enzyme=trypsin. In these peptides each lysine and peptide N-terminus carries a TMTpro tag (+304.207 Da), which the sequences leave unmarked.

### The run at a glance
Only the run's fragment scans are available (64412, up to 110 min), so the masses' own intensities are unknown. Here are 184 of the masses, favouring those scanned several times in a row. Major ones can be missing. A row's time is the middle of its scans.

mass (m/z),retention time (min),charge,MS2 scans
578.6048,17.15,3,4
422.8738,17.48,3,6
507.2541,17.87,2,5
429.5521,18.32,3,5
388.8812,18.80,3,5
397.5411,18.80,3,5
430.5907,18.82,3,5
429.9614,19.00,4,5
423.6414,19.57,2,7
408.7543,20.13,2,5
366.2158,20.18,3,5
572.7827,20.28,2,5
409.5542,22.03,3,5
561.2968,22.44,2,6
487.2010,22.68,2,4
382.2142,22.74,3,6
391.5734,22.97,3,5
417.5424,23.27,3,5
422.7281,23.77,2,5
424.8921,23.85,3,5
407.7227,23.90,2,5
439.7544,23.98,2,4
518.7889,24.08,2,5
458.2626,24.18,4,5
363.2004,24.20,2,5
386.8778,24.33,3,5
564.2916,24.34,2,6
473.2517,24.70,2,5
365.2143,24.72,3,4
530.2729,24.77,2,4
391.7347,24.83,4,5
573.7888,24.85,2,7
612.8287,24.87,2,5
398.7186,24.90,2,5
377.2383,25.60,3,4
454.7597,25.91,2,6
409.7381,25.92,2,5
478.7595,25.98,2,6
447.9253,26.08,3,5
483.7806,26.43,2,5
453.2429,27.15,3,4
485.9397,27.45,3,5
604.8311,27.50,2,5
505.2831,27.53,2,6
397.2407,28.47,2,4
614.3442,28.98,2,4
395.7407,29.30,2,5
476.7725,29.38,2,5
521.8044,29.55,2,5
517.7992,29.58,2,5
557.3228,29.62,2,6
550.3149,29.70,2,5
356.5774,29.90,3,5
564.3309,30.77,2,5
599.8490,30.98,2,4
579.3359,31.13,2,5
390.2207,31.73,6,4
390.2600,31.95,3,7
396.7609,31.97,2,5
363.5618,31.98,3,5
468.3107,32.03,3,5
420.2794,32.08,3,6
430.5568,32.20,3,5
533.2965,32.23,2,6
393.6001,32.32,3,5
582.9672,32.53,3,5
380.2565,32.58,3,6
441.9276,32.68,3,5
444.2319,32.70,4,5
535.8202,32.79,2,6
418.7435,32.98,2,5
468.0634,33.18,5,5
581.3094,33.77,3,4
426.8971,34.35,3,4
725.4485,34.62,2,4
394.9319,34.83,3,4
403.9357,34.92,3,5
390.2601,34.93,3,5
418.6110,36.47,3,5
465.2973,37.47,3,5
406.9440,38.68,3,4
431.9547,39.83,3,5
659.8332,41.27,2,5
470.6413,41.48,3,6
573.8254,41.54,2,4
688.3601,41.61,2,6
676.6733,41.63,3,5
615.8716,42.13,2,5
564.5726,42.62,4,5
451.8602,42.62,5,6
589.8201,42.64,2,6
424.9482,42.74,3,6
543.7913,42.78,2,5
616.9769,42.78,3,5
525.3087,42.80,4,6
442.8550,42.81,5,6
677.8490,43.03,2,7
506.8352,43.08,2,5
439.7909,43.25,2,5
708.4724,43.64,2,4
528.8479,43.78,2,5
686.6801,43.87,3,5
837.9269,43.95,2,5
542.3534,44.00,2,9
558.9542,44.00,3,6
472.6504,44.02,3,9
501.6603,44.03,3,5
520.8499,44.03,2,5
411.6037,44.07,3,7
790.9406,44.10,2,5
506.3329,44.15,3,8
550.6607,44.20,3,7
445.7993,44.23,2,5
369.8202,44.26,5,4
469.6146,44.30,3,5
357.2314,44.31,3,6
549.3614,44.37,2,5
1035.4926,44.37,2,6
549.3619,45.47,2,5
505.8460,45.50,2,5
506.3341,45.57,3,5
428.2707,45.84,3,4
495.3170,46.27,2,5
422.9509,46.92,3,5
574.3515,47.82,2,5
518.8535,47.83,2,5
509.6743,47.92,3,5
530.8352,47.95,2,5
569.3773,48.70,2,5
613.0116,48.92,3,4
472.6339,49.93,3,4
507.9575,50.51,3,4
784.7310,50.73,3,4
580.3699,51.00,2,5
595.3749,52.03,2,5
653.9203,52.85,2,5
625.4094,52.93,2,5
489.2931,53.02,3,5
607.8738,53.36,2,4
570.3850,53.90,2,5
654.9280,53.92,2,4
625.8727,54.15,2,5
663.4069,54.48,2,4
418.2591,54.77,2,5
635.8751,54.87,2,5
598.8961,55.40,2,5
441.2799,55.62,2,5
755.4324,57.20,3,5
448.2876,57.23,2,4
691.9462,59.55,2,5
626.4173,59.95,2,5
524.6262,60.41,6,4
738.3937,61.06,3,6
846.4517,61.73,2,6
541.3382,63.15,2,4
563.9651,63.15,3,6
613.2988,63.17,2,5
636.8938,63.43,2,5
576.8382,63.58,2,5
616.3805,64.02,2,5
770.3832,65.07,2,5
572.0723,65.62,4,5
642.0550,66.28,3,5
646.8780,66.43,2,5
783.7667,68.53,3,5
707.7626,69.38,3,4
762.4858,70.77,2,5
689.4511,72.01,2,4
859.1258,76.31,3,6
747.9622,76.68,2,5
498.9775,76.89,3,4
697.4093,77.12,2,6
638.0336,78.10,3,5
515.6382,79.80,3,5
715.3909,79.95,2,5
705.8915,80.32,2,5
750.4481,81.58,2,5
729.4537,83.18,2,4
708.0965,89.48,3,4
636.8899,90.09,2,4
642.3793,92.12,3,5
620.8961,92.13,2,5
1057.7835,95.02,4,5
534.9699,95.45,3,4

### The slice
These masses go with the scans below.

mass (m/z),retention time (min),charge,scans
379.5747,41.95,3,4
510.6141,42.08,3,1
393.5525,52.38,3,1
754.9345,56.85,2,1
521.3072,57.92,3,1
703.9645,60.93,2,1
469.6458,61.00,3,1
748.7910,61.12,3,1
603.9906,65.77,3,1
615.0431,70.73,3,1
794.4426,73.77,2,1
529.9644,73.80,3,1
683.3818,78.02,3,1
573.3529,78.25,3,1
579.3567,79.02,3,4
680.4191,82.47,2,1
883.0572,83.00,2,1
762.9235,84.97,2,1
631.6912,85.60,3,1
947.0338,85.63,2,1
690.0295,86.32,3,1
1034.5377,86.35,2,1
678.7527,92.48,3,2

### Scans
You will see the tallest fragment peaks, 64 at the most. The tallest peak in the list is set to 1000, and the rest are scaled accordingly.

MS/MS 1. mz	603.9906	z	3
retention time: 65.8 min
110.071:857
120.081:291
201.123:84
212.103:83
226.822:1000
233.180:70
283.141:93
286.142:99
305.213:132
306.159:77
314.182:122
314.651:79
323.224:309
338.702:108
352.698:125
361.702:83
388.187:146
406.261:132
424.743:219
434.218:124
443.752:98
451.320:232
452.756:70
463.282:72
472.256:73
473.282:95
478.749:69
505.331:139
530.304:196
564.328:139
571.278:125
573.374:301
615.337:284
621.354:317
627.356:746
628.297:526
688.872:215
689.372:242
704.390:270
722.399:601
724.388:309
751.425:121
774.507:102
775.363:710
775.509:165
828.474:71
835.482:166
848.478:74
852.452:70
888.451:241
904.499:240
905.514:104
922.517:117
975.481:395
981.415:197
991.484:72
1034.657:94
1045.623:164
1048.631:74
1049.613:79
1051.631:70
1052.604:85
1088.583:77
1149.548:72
Proposed sequence: TGTGTLSIFGHQMR
ID confidence: firm, 99%
Explained peaks: immonium H 110.071; immonium F 120.081; int(LS) 201.123; y4 2+ 286.142; whole tag 305.213; y2 306.159; y5 2+ 314.651; y6 2+ 388.187; b1 406.261; y3 434.218; b2 463.282; b3 564.328; y4 571.278; b4 621.354; y5 628.297; b11 2+ 688.872; b11 2+ isotope 689.372; b5-H2O 704.390; b5 722.399; y6 775.363; b6 835.482; y7 888.451; b7-H2O 904.499; b7 922.517; y8 975.481

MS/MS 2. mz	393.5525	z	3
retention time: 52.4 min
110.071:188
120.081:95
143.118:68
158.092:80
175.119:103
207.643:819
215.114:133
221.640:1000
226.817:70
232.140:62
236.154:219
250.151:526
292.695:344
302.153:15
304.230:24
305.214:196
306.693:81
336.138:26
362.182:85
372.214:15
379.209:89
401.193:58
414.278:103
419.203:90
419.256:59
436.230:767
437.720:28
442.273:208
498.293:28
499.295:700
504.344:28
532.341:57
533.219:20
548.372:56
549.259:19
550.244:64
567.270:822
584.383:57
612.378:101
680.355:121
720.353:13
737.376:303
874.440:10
Proposed sequence: HGLMGFGR
ID confidence: firm, 99%
Explained peaks: immonium H 110.071; immonium F 120.081; y1-NH3 158.092; y1 175.119; y2-NH3 215.114; b1 2+ 221.640; y2 232.140; b2 2+ 250.151; int(GLM) 302.153; whole tag 305.214; b3 2+ 306.693; int(MGF) 336.138; y3-NH3 362.182; b4 2+ 372.214; y3 379.209; a1 414.278; y4-NH3 419.203; y4 436.230; b1 442.273; b2 499.295; y5-NH3 550.244; y5 567.270; a3 584.383; b3 612.378; y6 680.355; y7-NH3 720.353; y7 737.376

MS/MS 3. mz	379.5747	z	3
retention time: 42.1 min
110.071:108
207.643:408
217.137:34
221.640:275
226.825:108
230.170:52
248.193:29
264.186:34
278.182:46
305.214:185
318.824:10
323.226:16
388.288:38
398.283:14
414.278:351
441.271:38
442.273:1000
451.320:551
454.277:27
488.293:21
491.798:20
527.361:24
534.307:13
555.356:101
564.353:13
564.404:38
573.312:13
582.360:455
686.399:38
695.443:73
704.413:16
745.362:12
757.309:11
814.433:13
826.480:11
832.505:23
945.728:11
Proposed sequence: unassigned

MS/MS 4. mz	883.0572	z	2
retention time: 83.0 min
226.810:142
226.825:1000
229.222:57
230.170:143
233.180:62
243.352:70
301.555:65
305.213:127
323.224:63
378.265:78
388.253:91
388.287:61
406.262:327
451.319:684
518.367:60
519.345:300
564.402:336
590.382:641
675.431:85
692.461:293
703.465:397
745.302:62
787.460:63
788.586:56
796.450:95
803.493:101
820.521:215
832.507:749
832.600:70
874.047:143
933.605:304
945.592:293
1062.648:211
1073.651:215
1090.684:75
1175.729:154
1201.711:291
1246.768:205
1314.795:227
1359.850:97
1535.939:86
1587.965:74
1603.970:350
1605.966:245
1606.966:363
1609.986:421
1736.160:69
Proposed sequence: TIALELQQLK
ID confidence: firm, 99%
Explained peaks: whole tag 305.213; a1 378.265; b1 406.262; y1 451.319; b2 519.345; y2 564.402; b3 590.382; y3-NH3 675.431; y3 692.461; b4 703.465; y4-NH3 803.493; y4 820.521; b5 832.507; precursor-H2O 2+ 874.047; y5 933.605; b6 945.592; y6 1062.648; b7 1073.651; y7 1175.729; b8 1201.711; y8 1246.768; b9 1314.795; y9 1359.850

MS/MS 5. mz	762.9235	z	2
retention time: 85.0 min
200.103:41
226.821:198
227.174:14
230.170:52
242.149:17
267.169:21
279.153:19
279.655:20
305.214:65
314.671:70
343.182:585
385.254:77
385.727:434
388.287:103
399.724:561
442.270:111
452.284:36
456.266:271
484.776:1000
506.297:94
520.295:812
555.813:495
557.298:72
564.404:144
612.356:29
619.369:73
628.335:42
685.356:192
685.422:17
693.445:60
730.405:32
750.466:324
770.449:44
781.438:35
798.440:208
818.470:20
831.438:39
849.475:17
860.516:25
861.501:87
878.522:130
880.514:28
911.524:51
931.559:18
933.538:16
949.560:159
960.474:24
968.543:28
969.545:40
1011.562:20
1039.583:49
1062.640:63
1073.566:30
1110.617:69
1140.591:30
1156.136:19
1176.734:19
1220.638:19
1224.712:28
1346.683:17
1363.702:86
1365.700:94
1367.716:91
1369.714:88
Proposed sequence: FIESVMEPLR
ID confidence: good, 90%
Explained peaks: whole tag 305.214; y3 385.254; b1 452.284; b4 781.438; y7 831.438; b5 880.514; y8 960.474; b6 1011.562; y9 1073.566; b7 1140.591
Probably mixed in: HDAGLLGAALLAQGEKL, charge 3, m/z 762.45; its peaks: b2 557.298; y2 564.404; b3 628.335; b4 685.356; y3 693.445; y4 750.466; b5 798.440; y5 878.522; b6 911.524; y6 949.560; b7 968.543; b8 1039.583; y7 1062.640; b9 1110.617

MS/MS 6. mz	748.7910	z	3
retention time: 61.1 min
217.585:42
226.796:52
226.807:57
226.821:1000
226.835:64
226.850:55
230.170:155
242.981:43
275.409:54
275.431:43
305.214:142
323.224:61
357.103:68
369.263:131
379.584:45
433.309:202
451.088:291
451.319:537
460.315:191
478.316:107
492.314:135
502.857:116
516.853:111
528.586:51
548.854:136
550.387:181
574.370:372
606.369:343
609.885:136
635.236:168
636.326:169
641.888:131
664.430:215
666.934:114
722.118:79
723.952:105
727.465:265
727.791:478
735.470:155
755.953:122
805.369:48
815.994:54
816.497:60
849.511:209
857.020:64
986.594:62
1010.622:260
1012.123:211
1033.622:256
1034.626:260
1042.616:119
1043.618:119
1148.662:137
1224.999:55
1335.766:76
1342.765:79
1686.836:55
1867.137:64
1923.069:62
Proposed sequence: KM(+15.99)VIN(+0.98)ALNANVK
ID confidence: firm, 99%
Explained peaks: whole tag 305.214; b1 2+ 369.263; y1-H2O 433.309; y1 451.319; b3 2+ 492.314; b4 2+ 548.854; y2 550.387; b5 2+ 606.369; b6 2+ 641.888; y3 664.430; y4 735.470; y5 849.511; y7 1033.622; y7 isotope 1034.626; y8 1148.662

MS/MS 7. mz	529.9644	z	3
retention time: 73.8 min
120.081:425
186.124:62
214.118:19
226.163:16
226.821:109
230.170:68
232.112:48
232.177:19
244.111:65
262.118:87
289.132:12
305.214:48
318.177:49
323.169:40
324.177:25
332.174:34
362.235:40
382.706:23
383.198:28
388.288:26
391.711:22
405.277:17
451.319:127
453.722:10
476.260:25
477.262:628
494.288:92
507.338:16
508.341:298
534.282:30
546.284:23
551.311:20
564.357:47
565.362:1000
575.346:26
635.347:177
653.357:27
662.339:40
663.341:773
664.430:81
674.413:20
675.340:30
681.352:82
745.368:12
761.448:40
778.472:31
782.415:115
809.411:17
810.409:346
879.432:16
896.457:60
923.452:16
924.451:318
Proposed sequence: GDWFNVGGK
ID confidence: firm, 99%
Explained peaks: immonium F 120.081; int(NV-CO) 186.124; int(NV) 214.118; y1 2+ 226.163; int(FN) 262.118; whole tag 305.214; b1 362.235; y1 451.319; b2 477.262; y2 508.341; y3 565.362; a3 635.347; b3 663.341; y4 664.430; y5-NH3 761.448; y5 778.472; a4 782.415; b4 810.409; a5 896.457; b5 924.451

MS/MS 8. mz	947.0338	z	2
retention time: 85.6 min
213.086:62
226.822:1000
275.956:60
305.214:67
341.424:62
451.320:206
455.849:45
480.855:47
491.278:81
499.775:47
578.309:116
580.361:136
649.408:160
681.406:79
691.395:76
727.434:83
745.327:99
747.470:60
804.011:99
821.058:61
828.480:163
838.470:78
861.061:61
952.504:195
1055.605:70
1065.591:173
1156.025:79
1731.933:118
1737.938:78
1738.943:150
Proposed sequence: GESIFNITFEK
ID confidence: firm, 99%
Explained peaks: whole tag 305.214; y1 451.320; b2 491.278; b3 578.309; y2 580.361; b4 691.395; y3 727.434; y4 828.480; b5 838.470; b6 952.504; y6 1055.605; b7 1065.591

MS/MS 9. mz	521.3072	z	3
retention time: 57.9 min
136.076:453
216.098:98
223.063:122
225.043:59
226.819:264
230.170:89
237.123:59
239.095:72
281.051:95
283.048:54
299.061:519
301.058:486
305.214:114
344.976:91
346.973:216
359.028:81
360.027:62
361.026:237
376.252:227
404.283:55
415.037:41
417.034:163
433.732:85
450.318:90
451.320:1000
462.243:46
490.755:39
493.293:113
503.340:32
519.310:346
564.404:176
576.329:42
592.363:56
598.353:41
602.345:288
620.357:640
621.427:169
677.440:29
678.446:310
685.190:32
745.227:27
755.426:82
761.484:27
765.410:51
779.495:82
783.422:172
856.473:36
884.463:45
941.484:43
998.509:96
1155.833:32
Proposed sequence: no reliable match

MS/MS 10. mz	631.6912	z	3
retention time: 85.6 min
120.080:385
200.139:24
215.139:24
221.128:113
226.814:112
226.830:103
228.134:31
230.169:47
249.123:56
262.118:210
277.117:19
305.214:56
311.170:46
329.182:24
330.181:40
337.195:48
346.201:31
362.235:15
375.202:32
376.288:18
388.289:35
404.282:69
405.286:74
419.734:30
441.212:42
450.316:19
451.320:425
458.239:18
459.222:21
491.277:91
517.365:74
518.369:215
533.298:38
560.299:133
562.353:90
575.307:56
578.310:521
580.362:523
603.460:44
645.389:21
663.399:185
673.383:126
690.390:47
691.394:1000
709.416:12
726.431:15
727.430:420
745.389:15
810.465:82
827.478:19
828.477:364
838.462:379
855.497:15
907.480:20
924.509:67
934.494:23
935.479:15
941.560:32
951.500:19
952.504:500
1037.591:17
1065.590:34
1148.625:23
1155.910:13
Same neutral mass as scan 8, in a different charge state and at about the same time. The peaks in common include that scan's b4, b5, b6, b7, y1, y2, y3 and y4.
Proposed sequence: GESIFNITFEK
ID confidence: firm, 99%
Explained peaks: immonium F 120.080; int(NI-CO) 200.139; int(IT) 215.139; int(TF-CO) 221.128; int(NI) 228.134; int(TF) 249.123; int(FN) 262.118; int(FE) 277.117; whole tag 305.214; int(NIT-H2O) 311.170; int(NIT) 329.182; b1 362.235; int(IFN) 375.202; y1 451.320; b2 491.277; b3-H2O 560.299; y2-H2O 562.353; b3 578.310; y2 580.362; a4 663.399; b4-H2O 673.383; b4 691.394; y3-H2O 709.416; y3 727.430; y4-H2O 810.465; y4 828.477; b5 838.462; a6 924.509; b6-H2O 934.494; b6-NH3 935.479; y5 941.560; b6 952.504; y6-H2O 1037.591; b7 1065.590; b8-H2O 1148.625

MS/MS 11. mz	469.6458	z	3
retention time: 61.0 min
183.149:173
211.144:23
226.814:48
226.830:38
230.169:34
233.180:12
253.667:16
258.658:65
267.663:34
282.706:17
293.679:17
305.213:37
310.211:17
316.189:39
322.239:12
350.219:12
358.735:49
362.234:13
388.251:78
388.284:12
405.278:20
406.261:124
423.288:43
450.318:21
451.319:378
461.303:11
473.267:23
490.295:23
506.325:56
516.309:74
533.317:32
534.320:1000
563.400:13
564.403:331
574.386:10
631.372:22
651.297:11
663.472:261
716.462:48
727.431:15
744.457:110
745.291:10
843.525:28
Proposed sequence: TQPIVIK
ID confidence: firm, 99%
Explained peaks: int(PI-CO) 183.149; int(PI) 211.144; y2 2+ 282.706; whole tag 305.213; int(PIV) 310.211; b1 406.261; y1 451.319; a2 506.325; b2-H2O 516.309; b2 534.320; y2 564.403; b3 631.372; y3 663.472; a4 716.462; b4-NH3 727.431; b4 744.457; b5 843.525

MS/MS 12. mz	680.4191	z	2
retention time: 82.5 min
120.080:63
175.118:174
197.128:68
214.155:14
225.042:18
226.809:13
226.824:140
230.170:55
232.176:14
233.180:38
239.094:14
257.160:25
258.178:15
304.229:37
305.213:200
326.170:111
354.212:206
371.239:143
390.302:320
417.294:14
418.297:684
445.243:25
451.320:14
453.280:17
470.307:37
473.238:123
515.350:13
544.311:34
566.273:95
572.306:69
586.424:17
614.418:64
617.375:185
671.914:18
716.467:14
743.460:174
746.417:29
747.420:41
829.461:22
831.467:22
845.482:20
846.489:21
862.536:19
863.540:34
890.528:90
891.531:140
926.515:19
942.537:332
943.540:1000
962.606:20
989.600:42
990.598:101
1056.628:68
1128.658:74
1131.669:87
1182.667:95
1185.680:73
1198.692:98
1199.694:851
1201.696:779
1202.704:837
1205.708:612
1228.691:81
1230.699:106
Proposed sequence: LPVEFVPVR
ID confidence: firm, 99%
Explained peaks: immonium F 120.080; y1 175.118; y2-NH3 257.160; whole tag 305.213; int(PVE) 326.170; y3-NH3 354.212; y3 371.239; a1 390.302; b1 418.297; y4-NH3 453.280; y4 470.307; int(PVEF) 473.238; b2 515.350; int(PVEFV) 572.306; a3 586.424; b3 614.418; y5 617.375; b4 743.460; y6 746.417; y7 845.482; y7 isotope 846.489; a5 862.536; b5 890.528; y8 942.537; b6 989.600

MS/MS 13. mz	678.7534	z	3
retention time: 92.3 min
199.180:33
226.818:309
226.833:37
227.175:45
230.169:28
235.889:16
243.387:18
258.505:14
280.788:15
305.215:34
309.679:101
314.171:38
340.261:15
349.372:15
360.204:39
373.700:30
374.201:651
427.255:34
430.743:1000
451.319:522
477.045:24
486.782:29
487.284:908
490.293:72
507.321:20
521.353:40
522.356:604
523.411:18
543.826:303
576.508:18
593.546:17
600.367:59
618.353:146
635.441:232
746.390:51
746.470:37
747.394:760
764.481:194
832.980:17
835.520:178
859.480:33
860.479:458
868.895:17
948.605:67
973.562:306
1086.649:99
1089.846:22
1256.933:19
Proposed sequence: GGAQELLLLAELAK
ID confidence: firm, 99%
Explained peaks: int(LL-CO) 199.180; int(LL) 227.175; whole tag 305.215; int(LAE) 314.171; int(LLL) 340.261; int(LLAE) 427.255; y1 451.319; b3 490.293; y2 522.356; b4 618.353; y3 635.441; y4-H2O 746.470; b5 747.394; y4 764.481; y5 835.520; b6 860.479; y6 948.605; b7 973.562; b8 1086.649

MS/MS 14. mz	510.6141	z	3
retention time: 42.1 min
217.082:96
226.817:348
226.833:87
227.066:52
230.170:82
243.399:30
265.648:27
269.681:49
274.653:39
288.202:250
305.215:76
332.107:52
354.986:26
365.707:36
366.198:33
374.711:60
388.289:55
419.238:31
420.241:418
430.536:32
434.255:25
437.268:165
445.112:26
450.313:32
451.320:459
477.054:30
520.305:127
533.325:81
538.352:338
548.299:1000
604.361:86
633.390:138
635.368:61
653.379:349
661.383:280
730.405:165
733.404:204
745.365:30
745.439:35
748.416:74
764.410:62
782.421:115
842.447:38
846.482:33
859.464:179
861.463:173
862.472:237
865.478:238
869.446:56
Proposed sequence: DQLSEDSK
ID confidence: firm, 99%
Explained peaks: int(SE) 217.082; y2 2+ 269.681; whole tag 305.215; int(SED) 332.107; b1 420.241; y1 451.320; a2 520.305; y2 538.352; b2 548.299; a3 633.390; y3-H2O 635.368; y3 653.379; b3 661.383; b4-H2O 730.405; b4 748.416; y4-H2O 764.410; y4 782.421; y5 869.446

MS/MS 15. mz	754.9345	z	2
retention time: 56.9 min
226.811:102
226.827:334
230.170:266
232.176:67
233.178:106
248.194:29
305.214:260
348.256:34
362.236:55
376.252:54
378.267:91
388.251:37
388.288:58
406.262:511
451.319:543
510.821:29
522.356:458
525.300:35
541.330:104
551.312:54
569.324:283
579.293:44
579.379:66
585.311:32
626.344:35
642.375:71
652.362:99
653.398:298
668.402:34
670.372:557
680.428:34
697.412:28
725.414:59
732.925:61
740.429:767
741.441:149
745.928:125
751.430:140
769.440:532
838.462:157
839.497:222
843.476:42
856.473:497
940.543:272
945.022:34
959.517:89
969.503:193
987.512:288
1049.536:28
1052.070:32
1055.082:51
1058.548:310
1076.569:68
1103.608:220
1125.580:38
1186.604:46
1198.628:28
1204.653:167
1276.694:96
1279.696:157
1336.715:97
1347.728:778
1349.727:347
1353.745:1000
Proposed sequence: TYTVSMAK
ID confidence: firm, 99%
Explained peaks: whole tag 305.214; a1 378.267; b1 406.262; y1 451.319; y2 522.356; a2 541.330; b2-H2O 551.312; b2 569.324; a3 642.375; b3-H2O 652.362; y3 653.398; b3 670.372; y4 740.429; a4 741.441; precursor-H2O 2+ 745.928; b4-H2O 751.430; b4 769.440; b5-H2O 838.462; y5 839.497; b5 856.473; y6 940.543; a6 959.517; b6-H2O 969.503; b6 987.512; b7 1058.548; y7 1103.608

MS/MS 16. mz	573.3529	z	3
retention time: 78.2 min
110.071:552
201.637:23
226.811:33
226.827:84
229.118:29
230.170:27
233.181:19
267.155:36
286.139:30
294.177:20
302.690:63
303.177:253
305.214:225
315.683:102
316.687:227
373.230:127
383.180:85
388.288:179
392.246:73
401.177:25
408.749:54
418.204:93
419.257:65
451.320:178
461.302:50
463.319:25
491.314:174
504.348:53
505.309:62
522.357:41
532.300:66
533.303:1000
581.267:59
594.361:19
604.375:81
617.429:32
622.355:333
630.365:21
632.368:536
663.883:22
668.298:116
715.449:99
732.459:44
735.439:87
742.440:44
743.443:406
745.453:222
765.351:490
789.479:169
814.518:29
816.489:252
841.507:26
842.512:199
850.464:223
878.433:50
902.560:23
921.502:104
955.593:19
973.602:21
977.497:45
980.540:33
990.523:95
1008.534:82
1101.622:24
Proposed sequence: no reliable match

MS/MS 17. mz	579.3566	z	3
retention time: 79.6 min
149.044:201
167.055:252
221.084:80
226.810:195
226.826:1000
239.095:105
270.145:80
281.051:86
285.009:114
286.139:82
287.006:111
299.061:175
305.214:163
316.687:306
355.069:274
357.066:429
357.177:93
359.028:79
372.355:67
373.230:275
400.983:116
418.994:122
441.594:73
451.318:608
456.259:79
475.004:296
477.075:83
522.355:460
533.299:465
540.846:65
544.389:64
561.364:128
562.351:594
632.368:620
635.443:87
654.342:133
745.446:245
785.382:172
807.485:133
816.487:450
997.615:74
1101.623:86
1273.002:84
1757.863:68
Proposed sequence: NNVLALGDLAK
ID confidence: firm, 99%
Explained peaks: int(LGD) 286.139; whole tag 305.214; int(ALGD) 357.177; y1 451.318; y2 522.355; b2 533.299; b3 632.368; y3 635.443; b4 745.446; y5 807.485; b5 816.487; b8 1101.623

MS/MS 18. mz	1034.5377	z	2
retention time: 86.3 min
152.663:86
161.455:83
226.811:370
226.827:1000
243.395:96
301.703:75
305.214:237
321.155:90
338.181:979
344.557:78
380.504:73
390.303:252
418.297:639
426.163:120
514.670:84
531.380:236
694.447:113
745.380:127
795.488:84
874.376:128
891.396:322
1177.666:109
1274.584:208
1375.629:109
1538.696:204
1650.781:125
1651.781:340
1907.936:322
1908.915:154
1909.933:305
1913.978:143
Proposed sequence: IIYTGPIDQYFDYR
ID confidence: good, 90%
Explained peaks: whole tag 305.214; y2-NH3 321.155; y2 338.181; a1 390.303; b1 418.297; int(YFD) 426.163; b2 531.380; b3 694.447; b4 795.488; y6-NH3 874.376; y6 891.396; b8 1177.666; y13 1650.781

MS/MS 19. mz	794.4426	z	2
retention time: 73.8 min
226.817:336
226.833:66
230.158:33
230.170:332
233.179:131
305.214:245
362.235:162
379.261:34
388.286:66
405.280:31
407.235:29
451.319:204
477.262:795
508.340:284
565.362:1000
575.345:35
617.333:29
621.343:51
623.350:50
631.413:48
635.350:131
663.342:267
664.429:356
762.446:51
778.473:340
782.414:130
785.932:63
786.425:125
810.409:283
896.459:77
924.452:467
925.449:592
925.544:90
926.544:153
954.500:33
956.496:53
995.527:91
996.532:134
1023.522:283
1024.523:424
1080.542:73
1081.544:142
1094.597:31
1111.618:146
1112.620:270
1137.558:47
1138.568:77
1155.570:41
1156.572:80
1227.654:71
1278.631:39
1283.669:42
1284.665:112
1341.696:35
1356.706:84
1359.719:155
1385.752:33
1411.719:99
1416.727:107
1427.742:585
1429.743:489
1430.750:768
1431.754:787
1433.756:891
The same neutral mass as scan 7, in a different charge state and at about the same time. Shared peaks include that scan's b3, b4, b5, y1, y2, y3, y4 and y5.
Proposed sequence: GDWFNVGGK
ID confidence: firm, 99%
Explained peaks: whole tag 305.214; b1 362.235; y1 451.319; b2 477.262; y2 508.340; y3 565.362; a3 635.350; b3 663.342; y4 664.429; y5 778.473; a4 782.414; precursor-NH3 2+ 785.932; b4 810.409; a5 896.459; b5 924.452; y6 925.544; a6 995.527; b6 1023.522; b7 1080.542; y7-NH3 1094.597; y7 1111.618; b8 1137.558

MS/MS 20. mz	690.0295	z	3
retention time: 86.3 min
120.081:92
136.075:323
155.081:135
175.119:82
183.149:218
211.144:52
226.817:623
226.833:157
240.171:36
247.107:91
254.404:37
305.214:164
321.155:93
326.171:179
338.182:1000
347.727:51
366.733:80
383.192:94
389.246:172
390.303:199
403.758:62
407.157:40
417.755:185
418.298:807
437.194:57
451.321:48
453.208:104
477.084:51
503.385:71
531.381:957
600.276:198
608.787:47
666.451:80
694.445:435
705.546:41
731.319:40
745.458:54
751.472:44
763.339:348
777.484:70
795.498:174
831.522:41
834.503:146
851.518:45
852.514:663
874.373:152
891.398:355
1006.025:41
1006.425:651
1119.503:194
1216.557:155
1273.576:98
Same neutral mass as scan 18, in a different charge state and at about the same time. The peaks in common include that scan's b1, b2, b3, b4, y2 and y6.
Proposed sequence: IIYTGPIDQYFDYR
ID confidence: firm, 99%
Explained peaks: immonium F 120.081; immonium Y 136.075; int(GP) 155.081; y1 175.119; int(PI-CO) 183.149; int(PI) 211.144; whole tag 305.214; y2-NH3 321.155; int(PID) 326.171; y2 338.182; int(GPID) 383.192; a1 390.303; int(DQY) 407.157; b1 418.298; y6-H2O 2+ 437.194; y3 453.208; a2 503.385; b2 531.381; y4 600.276; y9 2+ 608.787; a3 666.451; b3 694.445; y5 763.339; b4-H2O 777.484; b4 795.498; b5-H2O 834.503; b5 852.514; y6-NH3 874.373; y6 891.398; y7 1006.425; y8 1119.503; y9 1216.557; y10 1273.576

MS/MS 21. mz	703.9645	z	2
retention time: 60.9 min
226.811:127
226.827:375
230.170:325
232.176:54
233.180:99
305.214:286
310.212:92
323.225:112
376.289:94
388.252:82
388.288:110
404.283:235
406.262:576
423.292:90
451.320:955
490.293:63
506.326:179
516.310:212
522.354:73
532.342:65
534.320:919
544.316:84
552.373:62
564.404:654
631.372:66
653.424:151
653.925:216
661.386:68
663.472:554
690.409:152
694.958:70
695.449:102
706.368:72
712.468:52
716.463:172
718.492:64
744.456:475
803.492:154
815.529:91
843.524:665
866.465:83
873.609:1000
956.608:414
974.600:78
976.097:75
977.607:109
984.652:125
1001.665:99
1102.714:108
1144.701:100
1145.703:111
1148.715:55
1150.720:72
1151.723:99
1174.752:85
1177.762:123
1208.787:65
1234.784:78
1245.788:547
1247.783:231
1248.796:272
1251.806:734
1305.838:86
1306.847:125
The same neutral mass as scan 11, at another charge and at about the same time. The peaks in common include scan 11's b1, b2, b3, b4, b5, y1, y2 and y3.
Proposed sequence: TQPIVIK
ID confidence: firm, 99%
Explained peaks: whole tag 305.214; int(PIV) 310.212; b1 406.262; y1 451.320; a2 506.326; b2-H2O 516.310; b2 534.320; y2 564.404; b3 631.372; y3 663.472; precursor-H2O 2+ 694.958; precursor-NH3 2+ 695.449; a4 716.463; b4 744.456; a5 815.529; b5 843.524; y5 873.609; b6 956.608; y6 1001.665
Probably mixed in: VQGTLPPDKLK, charge 3, m/z 703.45; its peaks: b2 532.342; b4 690.409; b5 803.492; y5 1208.787; y6 1305.838

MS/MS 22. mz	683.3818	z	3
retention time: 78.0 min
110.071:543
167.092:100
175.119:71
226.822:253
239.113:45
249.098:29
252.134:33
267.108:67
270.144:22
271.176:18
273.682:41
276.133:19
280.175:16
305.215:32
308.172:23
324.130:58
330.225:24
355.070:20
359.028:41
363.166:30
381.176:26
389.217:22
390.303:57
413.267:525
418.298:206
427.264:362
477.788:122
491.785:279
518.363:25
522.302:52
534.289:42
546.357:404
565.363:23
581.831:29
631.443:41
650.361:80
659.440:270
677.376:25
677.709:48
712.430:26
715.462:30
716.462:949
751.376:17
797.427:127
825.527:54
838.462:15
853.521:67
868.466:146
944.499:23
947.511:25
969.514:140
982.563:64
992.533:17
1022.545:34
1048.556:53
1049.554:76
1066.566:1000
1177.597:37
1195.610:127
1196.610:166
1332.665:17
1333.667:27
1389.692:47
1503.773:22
Proposed sequence: LQLGHEPTAFQSFIR
ID confidence: firm, 99%
Explained peaks: immonium H 110.071; y1 175.119; int(HE-CO) 239.113; int(HE-H2O) 249.098; int(PTA-H2O) 252.134; int(HE) 267.108; int(PTA) 270.144; y2-NH3 271.176; int(FQ) 276.133; whole tag 305.215; int(LGH) 308.172; int(GHE) 324.130; int(FQS) 363.166; a1 390.303; b1 418.298; b5 2+ 427.264; b6 2+ 491.785; a2 518.363; y4 522.302; b2 546.357; b8-H2O 2+ 581.831; a3 631.443; y5 650.361; b3 659.440; precursor-H2O 3+ 677.376; precursor-NH3 3+ 677.709; b4 716.462; y6 797.427; a5 825.527; b5 853.521; y7 868.466; y8 969.514; b6 982.563; y9-H2O 1048.556; y9 1066.566; y10-H2O 1177.597; y10 1195.610; y10 isotope 1196.610; y11 1332.665; y11 isotope 1333.667; y12 1389.692

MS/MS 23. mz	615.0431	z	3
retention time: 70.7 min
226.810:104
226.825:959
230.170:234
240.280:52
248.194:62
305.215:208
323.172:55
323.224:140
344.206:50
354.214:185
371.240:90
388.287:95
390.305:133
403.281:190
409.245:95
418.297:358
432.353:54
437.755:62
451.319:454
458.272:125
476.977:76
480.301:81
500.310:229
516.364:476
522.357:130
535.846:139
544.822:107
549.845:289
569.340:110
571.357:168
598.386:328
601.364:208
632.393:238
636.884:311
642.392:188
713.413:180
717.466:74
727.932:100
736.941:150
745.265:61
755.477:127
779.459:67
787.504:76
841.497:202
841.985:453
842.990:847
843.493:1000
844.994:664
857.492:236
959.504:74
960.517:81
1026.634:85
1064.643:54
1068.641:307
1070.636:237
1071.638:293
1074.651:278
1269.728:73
Proposed sequence: LRNEGITLALSPVR
ID confidence: firm, 99%
Explained peaks: whole tag 305.215; y3-NH3 354.214; y3 371.240; a1 390.305; b4 2+ 409.245; b1 418.297; b5 2+ 437.755; y4 458.272; b7 2+ 544.822; y11-H2O 2+ 569.340; y5 571.357; b8 2+ 601.364; b9 2+ 636.884; y6 642.392; y13 2+ 713.413; b11-H2O 2+ 727.932; b11 2+ 736.941; y7 755.477; y10 1026.634; b7-H2O 1070.636; b7-H2O isotope 1071.638; y12 1269.728

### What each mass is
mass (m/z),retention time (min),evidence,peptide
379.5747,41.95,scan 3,no label
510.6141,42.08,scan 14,DQLSEDSK
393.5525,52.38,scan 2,HGLMGFGR
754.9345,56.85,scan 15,TYTVSMAK
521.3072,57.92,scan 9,no label
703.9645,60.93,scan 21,TQPIVIK
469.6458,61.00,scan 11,TQPIVIK
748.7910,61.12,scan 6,KM(+15.99)VIN(+0.98)ALNANVK
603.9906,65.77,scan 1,TGTGTLSIFGHQMR
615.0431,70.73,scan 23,LRNEGITLALSPVR
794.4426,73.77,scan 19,GDWFNVGGK
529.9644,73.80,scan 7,GDWFNVGGK
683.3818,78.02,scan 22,LQLGHEPTAFQSFIR
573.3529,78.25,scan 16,no label
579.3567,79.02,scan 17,NNVLALGDLAK
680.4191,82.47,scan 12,LPVEFVPVR
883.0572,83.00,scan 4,TIALELQQLK
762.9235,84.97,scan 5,FIESVMEPLR
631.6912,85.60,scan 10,GESIFNITFEK
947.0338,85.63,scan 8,GESIFNITFEK
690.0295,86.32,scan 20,IIYTGPIDQYFDYR
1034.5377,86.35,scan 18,IIYTGPIDQYFDYR
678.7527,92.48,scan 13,GGAQELLLLAELAK